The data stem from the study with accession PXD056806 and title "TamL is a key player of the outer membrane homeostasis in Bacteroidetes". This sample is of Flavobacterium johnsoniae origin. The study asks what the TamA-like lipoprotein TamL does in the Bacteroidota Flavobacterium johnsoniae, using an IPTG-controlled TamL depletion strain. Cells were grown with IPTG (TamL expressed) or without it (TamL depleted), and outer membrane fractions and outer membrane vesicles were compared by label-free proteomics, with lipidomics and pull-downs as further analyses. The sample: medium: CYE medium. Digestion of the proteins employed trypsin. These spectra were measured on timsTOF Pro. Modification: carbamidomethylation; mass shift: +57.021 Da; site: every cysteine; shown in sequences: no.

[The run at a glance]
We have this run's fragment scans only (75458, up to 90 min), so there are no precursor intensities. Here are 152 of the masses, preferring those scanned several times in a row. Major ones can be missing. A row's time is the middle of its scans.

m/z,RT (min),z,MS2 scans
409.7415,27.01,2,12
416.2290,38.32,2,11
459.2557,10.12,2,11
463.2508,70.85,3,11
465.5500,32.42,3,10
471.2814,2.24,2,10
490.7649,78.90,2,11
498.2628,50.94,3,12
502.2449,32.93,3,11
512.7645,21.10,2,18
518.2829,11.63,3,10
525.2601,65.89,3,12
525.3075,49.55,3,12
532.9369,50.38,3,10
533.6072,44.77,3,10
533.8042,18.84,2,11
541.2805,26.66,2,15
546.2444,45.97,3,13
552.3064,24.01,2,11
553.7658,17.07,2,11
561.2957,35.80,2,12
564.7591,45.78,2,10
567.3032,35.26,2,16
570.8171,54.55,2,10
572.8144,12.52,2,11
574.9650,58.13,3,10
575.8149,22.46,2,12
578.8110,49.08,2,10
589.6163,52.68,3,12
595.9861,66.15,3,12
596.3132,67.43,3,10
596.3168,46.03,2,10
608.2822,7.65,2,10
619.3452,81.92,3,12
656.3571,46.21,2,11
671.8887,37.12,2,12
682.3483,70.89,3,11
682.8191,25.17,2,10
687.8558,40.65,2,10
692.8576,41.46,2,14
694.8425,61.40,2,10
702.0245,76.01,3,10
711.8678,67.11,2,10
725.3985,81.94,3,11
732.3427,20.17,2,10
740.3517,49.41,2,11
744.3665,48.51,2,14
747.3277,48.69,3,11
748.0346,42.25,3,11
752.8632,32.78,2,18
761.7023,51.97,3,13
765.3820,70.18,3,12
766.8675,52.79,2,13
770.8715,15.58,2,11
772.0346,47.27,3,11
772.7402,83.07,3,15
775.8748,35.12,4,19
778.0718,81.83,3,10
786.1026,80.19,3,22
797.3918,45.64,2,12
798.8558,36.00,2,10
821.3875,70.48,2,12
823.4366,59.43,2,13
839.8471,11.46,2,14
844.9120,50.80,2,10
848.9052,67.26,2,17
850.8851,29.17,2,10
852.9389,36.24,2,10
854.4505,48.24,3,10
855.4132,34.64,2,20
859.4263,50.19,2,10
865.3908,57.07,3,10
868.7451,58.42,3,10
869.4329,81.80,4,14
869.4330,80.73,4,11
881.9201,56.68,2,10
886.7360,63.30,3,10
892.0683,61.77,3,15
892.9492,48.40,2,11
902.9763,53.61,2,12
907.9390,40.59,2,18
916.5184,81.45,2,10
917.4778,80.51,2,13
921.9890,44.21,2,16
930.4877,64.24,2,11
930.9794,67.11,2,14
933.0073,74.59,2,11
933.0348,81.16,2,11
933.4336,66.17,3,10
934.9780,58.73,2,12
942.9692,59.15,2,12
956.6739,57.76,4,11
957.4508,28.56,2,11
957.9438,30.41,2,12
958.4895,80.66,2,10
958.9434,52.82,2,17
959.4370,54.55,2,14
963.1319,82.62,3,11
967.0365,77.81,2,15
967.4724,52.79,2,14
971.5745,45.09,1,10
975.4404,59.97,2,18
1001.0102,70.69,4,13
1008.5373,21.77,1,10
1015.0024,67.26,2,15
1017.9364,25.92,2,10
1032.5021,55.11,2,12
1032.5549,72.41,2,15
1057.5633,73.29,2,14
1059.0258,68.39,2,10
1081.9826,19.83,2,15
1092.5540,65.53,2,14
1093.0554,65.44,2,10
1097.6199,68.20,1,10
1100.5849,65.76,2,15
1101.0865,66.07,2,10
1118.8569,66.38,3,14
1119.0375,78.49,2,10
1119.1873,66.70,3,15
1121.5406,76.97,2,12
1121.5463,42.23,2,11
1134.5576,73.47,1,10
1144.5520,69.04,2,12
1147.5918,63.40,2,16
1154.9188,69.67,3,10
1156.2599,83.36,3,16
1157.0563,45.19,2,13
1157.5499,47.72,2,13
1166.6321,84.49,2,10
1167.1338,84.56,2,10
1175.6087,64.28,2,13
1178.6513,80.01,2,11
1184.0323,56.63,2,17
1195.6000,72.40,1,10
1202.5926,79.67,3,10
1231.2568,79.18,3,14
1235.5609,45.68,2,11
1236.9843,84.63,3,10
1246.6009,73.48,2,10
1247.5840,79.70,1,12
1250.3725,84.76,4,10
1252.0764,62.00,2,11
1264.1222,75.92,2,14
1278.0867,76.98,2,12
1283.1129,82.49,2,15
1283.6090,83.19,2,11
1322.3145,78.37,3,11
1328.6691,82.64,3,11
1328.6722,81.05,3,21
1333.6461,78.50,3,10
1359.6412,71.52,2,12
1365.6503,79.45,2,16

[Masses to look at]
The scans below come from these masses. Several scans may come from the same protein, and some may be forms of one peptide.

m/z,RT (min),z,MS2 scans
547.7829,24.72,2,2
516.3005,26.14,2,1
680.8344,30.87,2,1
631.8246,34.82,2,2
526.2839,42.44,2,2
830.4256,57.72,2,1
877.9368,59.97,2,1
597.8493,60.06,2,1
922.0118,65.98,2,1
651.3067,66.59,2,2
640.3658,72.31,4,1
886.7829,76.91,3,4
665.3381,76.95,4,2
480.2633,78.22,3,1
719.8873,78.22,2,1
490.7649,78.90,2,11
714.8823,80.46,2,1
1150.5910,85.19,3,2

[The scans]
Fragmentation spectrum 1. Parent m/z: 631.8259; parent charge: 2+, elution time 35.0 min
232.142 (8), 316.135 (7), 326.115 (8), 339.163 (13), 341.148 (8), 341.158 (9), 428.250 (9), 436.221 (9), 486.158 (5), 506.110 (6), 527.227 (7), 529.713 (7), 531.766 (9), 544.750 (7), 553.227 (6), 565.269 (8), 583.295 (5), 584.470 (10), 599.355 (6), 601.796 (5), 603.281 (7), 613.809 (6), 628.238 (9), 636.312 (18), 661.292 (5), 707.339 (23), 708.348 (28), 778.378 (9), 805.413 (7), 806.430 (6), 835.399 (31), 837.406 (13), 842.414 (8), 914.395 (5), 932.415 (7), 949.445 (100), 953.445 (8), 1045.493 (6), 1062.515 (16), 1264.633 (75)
Match: VTINGAAAEMGTK
ID confidence: firm, 99%
Close rivals: nothing close
Peak labels:
- b4, 428.250
- y4, 436.221
- y11(2+), 531.766
- y5, 565.269
- y6, 636.312
- y7, 707.339
- y8, 778.378
- y9, 835.399
- y10-NH3, 932.415
- y10, 949.445
- y11-NH3, 1045.493
- y11, 1062.515

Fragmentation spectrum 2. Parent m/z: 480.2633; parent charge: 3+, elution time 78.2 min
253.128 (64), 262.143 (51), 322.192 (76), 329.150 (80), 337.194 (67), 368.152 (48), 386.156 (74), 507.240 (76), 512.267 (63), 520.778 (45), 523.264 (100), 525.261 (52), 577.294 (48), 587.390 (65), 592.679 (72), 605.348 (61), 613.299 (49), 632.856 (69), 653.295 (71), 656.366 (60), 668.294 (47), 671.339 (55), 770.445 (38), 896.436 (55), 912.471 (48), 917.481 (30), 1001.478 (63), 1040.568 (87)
Match: ADVLKEIFNSFR
ID confidence: good, 90%
Close rivals: nothing close
Peak labels:
- y4-H2O(2+), 253.128
- y2, 322.192
- y8-NH3(2+), 512.267
- y8(2+), 520.778
- y4, 523.264
- y5-NH3, 653.295
- b6, 656.366
- y7, 912.471
- y8, 1040.568

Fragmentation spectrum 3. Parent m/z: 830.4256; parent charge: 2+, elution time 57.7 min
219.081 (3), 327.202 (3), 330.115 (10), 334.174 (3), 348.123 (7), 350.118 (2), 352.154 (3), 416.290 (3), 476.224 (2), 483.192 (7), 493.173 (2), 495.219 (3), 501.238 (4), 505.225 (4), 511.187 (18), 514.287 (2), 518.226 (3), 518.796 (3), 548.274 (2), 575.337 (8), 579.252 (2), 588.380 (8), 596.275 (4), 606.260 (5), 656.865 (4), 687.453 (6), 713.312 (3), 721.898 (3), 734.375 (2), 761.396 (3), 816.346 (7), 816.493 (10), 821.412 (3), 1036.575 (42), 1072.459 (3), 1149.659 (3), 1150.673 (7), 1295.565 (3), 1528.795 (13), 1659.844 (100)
Match: MSEYLGYEVTALKR
ID confidence: firm, 98%
Close rivals: nothing close
Peak labels:
- b2, 219.081
- b3-H2O, 330.115
- int. YLG, 334.174
- b3, 348.123
- y3, 416.290
- a4, 483.192
- b4-H2O, 493.173
- b4, 511.187
- y9(2+), 518.796
- y10(2+), 575.337
- y5, 588.380
- b5-H2O, 606.260
- y11(2+), 656.865
- y6, 687.453
- b13-H2O(2+), 734.375
- y7, 816.493
- precursor-H2O(2+), 821.412
- y9, 1036.575
- b9, 1072.459
- y10, 1149.659
- y13, 1528.795
- precursor, 1659.844

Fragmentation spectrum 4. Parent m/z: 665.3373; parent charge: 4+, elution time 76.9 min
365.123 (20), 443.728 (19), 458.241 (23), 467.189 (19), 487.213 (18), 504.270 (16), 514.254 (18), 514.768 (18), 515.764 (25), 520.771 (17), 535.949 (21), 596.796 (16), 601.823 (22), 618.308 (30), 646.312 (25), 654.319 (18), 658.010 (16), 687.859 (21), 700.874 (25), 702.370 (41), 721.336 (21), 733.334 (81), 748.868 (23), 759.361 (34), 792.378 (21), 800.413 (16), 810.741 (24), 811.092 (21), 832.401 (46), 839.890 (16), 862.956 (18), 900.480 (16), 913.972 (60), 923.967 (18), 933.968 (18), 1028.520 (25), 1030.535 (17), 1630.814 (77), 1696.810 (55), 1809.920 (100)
Match: DLAEIFSKEEFHALPVVDNDELK
ID confidence: good, 90%
Close rivals: nothing close
Peak labels:
- y4, 504.270
- y9(2+), 514.768
- y5, 618.308
- b11-H2O(2+), 646.312
- y6, 733.334
- b13(2+), 759.361
- y21(3+), 810.741
- y7, 832.401
- b16(2+), 913.972
- y9, 1028.520
- b14, 1630.814
- b16-NH3, 1809.920

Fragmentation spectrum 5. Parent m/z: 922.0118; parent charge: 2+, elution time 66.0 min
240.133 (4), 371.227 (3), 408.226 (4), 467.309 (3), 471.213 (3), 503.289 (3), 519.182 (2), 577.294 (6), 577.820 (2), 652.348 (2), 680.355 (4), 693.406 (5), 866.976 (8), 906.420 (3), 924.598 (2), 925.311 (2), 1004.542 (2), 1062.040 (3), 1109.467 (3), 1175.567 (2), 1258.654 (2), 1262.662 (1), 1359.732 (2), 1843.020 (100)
Match: IIGSIPSDKEIIFAPDK
ID confidence: good, 90%
Close rivals: nothing close
Peak labels:
- b4, 371.227
- y5, 577.294
- y12(2+), 680.355
- y11, 1262.662
- y12, 1359.732
- precursor, 1843.020

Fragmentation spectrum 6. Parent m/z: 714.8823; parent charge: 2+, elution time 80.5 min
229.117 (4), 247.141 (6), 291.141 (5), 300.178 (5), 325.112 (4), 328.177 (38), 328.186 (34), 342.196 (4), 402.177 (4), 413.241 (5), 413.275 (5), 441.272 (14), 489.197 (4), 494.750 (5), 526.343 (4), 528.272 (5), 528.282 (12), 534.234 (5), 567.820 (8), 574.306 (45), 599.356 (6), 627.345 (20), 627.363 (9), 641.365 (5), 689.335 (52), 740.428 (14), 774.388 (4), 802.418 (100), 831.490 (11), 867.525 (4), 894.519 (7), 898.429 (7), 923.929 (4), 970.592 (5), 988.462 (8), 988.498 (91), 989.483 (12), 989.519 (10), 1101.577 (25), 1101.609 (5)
Match: VDILWLDGGWVR
ID confidence: good, 90%
Close rivals: nothing close
Peak labels:
- int. DI, 229.117
- b3, 328.186
- a4, 413.275
- b4, 441.272
- y8(2+), 494.750
- int. DILW, 528.282
- y5, 574.306
- a5, 599.356
- b5, 627.345
- y6, 689.335
- b6, 740.428
- y7, 802.418
- y8, 988.498
- y9, 1101.577

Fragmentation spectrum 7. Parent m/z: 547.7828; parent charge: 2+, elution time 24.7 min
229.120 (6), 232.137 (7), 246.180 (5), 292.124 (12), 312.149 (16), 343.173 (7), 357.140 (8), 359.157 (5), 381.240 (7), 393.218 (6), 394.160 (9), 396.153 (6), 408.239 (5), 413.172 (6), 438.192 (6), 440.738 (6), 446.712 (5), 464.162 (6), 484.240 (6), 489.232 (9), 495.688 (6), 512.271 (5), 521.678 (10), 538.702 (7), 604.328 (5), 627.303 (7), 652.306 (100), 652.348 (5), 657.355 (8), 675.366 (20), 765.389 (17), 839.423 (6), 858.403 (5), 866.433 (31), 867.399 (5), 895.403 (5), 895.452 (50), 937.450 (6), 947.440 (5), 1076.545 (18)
Match: EVTIYQEGR
ID confidence: good, 90%
Close rivals: nothing close
Peak labels:
- b2, 229.120
- y2, 232.137
- y3-H2O, 343.173
- y4, 489.232
- y5, 652.306
- y6, 765.389
- y7, 866.433

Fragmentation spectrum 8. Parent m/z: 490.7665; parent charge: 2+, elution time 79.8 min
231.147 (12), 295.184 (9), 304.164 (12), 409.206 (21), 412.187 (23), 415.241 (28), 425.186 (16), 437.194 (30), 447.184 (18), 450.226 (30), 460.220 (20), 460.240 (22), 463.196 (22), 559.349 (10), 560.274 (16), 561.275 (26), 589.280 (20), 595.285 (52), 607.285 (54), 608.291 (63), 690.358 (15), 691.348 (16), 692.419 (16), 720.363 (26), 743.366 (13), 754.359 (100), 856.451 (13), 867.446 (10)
Match: IIMAQYNK
ID confidence: fair, 70%
Close rivals: nothing close
Peak labels:
- b6, 720.363
- y6, 754.359
- y7, 867.446

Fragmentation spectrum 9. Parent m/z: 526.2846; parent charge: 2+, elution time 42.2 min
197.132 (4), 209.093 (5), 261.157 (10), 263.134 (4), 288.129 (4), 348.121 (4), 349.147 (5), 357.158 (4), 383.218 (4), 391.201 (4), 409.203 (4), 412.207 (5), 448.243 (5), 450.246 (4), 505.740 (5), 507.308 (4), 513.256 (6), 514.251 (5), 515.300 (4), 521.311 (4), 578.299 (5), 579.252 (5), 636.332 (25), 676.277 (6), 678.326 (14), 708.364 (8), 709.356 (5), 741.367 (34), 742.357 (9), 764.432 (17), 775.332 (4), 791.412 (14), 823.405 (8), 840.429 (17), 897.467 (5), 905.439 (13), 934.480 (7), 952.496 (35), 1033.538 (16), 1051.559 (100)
Match: VGMKDFLNK
ID confidence: firm, 99%
Close rivals: nothing close
Peak labels:
- y2, 261.157
- int. KDF, 391.201
- y7(2+), 448.243
- b5-H2O, 513.256
- y4, 521.311
- y5, 636.332
- b6, 678.326
- y6, 764.432
- b7, 791.412
- b8, 905.439
- y8-H2O, 934.480
- y8, 952.496
- precursor, 1051.559

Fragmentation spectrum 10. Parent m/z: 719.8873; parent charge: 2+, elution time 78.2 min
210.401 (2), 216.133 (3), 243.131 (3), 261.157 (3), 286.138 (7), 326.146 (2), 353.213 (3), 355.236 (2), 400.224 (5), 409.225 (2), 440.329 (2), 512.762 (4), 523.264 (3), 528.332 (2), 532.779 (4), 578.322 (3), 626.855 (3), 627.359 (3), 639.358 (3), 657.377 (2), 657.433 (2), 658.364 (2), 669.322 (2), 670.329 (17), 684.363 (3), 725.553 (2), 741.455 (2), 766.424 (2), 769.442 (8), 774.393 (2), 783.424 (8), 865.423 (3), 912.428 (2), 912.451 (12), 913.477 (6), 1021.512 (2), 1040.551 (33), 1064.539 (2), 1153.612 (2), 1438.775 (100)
The same neutral mass as scan 2, in a different charge state and at about the same time. The peaks in common include that scan's y4, y7 and y8.
Match: ADVLKEIFNSFR
ID confidence: firm, 99%
Close rivals: nothing close
Peak labels:
- b3, 286.138
- y3, 409.225
- y4, 523.264
- y10(2+), 626.855
- y10(2+) 13C, 627.359
- y5, 670.329
- y11(2+), 684.363
- b7, 769.442
- y6, 783.424
- y7, 912.451
- y8, 1040.551
- precursor, 1438.775

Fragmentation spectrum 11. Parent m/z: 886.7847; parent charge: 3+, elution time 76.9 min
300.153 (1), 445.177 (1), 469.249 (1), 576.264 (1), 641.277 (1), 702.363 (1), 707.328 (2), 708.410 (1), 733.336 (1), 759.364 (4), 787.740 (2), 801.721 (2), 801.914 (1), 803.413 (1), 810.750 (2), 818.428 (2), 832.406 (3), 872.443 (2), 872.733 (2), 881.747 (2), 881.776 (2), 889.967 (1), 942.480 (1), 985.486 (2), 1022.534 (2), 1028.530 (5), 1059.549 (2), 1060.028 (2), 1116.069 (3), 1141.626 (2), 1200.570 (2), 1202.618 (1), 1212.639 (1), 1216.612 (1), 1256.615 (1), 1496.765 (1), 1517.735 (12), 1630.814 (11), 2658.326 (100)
Same neutral mass as scan 4, at another charge and at about the same time. Recurring here: that scan's b13(2+), b14, y6, y7, y9 and y21(3+).
Match: DLAEIFSKEEFHALPVVDNDELK
ID confidence: good, 90%
Close rivals: nothing close
Peak labels:
- b3, 300.153
- y6, 733.336
- b13(2+), 759.364
- y21(3+), 810.750
- y7, 832.406
- y17(2+), 985.486
- y9, 1028.530
- y10, 1141.626
- y11, 1212.639
- b22(2+), 1256.615
- y13, 1496.765
- b13, 1517.735
- b14, 1630.814
- precursor, 2658.326

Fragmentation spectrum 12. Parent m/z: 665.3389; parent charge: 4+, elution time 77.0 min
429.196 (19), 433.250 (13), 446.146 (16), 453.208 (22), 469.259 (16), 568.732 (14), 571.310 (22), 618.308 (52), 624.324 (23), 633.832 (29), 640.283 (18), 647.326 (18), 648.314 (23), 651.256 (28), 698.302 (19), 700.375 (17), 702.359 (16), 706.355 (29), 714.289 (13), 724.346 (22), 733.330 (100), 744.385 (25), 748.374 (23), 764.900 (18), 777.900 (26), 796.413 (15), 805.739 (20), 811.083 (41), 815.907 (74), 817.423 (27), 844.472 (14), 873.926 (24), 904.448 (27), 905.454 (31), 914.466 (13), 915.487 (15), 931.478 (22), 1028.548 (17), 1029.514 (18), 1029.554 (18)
Match: DLAEIFSKEEFHALPVVDNDELK
ID confidence: good, 90%
Close rivals: nothing close
Peak labels:
- b4, 429.196
- y10(2+), 571.310
- y5, 618.308
- y18(3+), 706.355
- y6, 733.330
- b14(2+), 815.907
- b16-NH3(2+), 905.454
- y8, 931.478

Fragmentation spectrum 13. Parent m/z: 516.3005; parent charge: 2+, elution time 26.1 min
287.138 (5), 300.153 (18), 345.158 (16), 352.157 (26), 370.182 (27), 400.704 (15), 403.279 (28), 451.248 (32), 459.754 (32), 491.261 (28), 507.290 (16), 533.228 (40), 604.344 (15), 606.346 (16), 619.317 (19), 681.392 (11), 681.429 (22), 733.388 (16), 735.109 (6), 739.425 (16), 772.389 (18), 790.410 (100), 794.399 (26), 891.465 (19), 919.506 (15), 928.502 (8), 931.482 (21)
Match: LKGELACLK
ID confidence: firm, 99%
Close rivals: nothing close
Peak labels:
- int. GEL, 300.153
- int. LAC, 345.158
- y8(2+), 459.754
- y4, 491.261
- precursor-H2O(2+), 507.290
- y5, 604.344
- y6, 733.388
- b7, 772.389
- y7, 790.410

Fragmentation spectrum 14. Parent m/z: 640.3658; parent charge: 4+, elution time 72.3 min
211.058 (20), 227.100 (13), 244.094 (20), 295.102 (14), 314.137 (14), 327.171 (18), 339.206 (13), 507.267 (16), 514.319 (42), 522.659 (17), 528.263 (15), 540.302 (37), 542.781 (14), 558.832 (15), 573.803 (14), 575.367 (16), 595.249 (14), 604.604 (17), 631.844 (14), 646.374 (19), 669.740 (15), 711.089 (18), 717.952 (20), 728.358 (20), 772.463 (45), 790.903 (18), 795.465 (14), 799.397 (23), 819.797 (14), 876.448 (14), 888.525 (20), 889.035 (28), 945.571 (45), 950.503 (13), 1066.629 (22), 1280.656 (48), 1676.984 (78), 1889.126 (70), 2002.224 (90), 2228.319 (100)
Match: NESPEILVNEPLRIEALKPIQR
ID confidence: good, 90%
Close rivals: nothing close
Peak labels:
- b2, 244.094
- int. ESP, 314.137
- int. PIQ, 339.206
- y18(3+), 711.089
- y20(3+), 772.463
- y15(2+), 888.525
- b17-H2O(2+), 950.503
- y14, 1676.984
- y16, 1889.126
- y17, 2002.224
- y19, 2228.319

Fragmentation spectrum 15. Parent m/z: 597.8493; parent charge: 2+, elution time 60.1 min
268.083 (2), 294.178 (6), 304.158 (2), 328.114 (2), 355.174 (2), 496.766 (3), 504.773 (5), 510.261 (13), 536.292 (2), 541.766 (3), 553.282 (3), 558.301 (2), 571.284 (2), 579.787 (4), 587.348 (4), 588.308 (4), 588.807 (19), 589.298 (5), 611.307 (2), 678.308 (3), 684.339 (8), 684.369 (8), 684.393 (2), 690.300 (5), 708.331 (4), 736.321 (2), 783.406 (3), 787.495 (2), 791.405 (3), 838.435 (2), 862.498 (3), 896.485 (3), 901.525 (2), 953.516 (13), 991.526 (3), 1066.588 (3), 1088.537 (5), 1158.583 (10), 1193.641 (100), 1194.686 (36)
Match: KIGIVFQDFK
ID confidence: good, 90%
Close rivals: nothing close
Peak labels:
- y2, 294.178
- y5, 684.339
- y6, 783.406
- y7, 896.485
- b8, 901.525
- y8, 953.516
- y9, 1066.588
- precursor, 1194.686

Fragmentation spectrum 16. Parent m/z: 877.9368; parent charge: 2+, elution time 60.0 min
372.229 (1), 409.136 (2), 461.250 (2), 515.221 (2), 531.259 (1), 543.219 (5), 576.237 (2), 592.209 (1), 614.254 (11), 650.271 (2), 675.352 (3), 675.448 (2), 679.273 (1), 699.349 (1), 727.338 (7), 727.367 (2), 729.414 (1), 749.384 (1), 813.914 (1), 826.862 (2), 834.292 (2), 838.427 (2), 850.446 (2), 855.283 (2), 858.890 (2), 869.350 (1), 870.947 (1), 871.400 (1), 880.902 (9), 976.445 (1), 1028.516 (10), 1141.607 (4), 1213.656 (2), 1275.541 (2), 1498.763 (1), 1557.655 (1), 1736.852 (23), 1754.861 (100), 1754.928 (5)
Relative to scan 11, the neutral mass is about 903.47 Da lighter. Shared peaks include scan 11's y9 and y10. Shifted by that mass: scan 11's b13 to 614.254 (b5 here), b14 to 727.338 (b6 here).
Match: EEFHALPVVDNDELK
ID confidence: good, 90%
Close rivals: nothing close
Peak labels:
- a4, 515.221
- b4, 543.219
- b5, 614.254
- y12(2+), 675.352
- b6, 727.338
- y9, 1028.516
- y10, 1141.607
- precursor, 1754.861

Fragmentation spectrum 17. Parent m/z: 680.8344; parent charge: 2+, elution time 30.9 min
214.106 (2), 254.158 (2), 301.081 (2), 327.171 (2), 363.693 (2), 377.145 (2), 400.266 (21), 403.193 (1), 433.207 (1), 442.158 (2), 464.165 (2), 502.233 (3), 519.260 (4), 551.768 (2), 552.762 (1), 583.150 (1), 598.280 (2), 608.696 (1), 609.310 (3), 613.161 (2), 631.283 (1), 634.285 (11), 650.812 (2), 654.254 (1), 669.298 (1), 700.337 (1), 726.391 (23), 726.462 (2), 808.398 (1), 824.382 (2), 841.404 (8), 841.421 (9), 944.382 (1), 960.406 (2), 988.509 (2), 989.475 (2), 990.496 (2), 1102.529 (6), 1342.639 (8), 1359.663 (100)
Match: none found
A peptide near this m/z would explain some peaks: SGINFDPNDPRK, 2+, precursor 680.34. Ions: y3 400.266, b6 634.285, y6 726.391, y7 841.421, b9 960.406, y9 1102.529

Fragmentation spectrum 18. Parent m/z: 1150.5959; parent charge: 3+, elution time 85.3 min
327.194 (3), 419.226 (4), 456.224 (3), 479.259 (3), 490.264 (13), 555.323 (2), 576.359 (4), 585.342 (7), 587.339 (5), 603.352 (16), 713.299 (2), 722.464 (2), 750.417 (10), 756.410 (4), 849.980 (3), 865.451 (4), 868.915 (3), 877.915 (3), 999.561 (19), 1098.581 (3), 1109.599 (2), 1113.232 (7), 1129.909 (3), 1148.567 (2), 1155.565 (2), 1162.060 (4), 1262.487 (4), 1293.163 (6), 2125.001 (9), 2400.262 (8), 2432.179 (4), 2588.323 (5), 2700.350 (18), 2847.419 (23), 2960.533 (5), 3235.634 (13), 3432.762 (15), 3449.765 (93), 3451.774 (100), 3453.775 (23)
Match: LTFGALFDGQEGSDEAILQMLTIPQVMTAKPK
ID confidence: good, 90%
Close rivals: nothing close
Peak labels:
- b4, 419.226
- int. PQVM, 456.224
- b5, 490.264
- b6-H2O, 585.342
- b6, 603.352
- b7, 750.417
- y15(2+), 849.980
- b8, 865.451
- y9, 999.561
- y20-H2O(2+), 1098.581
- y24(2+), 1293.163
- y22, 2400.262
- y25, 2700.350
- y26, 2847.419
- y27, 2960.533
- y30, 3235.634
- precursor, 3449.765

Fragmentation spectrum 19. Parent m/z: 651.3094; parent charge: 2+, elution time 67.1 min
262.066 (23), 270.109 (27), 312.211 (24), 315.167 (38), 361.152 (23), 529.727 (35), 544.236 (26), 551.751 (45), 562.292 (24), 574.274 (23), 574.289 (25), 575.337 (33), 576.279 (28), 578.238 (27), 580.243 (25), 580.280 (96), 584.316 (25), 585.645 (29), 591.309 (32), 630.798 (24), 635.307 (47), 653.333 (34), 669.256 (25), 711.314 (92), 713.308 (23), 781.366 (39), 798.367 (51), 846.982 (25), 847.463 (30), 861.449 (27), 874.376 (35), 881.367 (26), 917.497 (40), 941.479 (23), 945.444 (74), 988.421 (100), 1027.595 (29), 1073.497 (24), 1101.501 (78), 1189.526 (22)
Match: ISLNYMFGNDK
ID confidence: firm, 99%
Close rivals: nothing close
Peak labels:
- int. SLN, 315.167
- b5-NH3, 574.289
- y5, 580.280
- b5, 591.309
- y6, 711.314
- y7, 874.376
- y8, 988.421
- y9, 1101.501

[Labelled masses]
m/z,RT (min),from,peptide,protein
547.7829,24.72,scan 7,EVTIYQEGR,Cell division ATP-binding protein FtsE (A5FHQ2)
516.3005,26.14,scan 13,LKGELACLK,dTDP-4-dehydrorhamnose reductase (A5FN47)
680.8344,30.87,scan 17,unknown,-
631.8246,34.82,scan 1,VTINGAAAEMGTK,Pseudouridine synthase (Q8RIU2)
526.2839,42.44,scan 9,VGMKDFLNK,Cell division ATP-binding protein FtsE (A5FHQ2)
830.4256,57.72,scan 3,MSEYLGYEVTALKR,Pseudouridine synthase (Q8RIU2)
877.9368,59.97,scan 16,EEFHALPVVDNDELK,CBS domain-containing protein (A0A1M5HIM7)
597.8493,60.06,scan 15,KIGIVFQDFK,Cell division ATP-binding protein FtsE (A5FHQ2)
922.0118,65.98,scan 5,IIGSIPSDKEIIFAPDK,nadA
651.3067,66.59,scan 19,ISLNYMFGNDK,TonB-dependent receptor (A5FI41)
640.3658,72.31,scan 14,NESPEILVNEPLRIEALKPIQR,nadA
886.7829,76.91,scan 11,DLAEIFSKEEFHALPVVDNDELK,CBS domain-containing protein (A0A1M5HIM7)
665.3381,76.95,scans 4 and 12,DLAEIFSKEEFHALPVVDNDELK,CBS domain-containing protein (A0A1M5HIM7)
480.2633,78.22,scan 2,ADVLKEIFNSFR,alpha-L-fucosidase (A5FIA5)
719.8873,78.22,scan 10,ADVLKEIFNSFR,alpha-L-fucosidase (A5FIA5)
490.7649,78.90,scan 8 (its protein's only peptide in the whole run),IIMAQYNK (uncertain),"Uncharacterized protein (A0A1J7C3Y2), if the peptide is right (rests on one peptide)"
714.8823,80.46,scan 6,VDILWLDGGWVR,alpha-L-fucosidase (A5FIA5)
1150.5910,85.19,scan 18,LTFGALFDGQEGSDEAILQMLTIPQVMTAKPK,CBS domain-containing protein (A0A1M5HIM7)

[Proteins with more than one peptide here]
- Scans 1 and 3: 2 peptides of Pseudouridine synthase (Q8RIU2). These scans cover residues 32-44 and 190-203 of its 304 residues.
- Scans 2, 6 and 10: 2 peptides of alpha-L-fucosidase (Fjoh_2040, A5FIA5). These scans cover residues 157-168 and 232-243 of its 494 residues.
- Scans 4, 11, 12, 16 and 18: 3 peptides of CBS domain-containing protein (SAMN05444388_101878, A0A1M5HIM7). These scans cover residues 59-90 and 100-122 of its 139 residues.
- Scans 5 and 14: 2 peptides of Quinolinate synthase (nadA, A5FCK1). These scans cover residues 135-151 and 284-305 of its 310 residues.
- Scans 7, 9 and 15: 3 peptides of Cell division ATP-binding protein FtsE (Fjoh_2245, A5FHQ2). These scans cover residues 32-40, 105-114 and 151-159 of its 249 residues.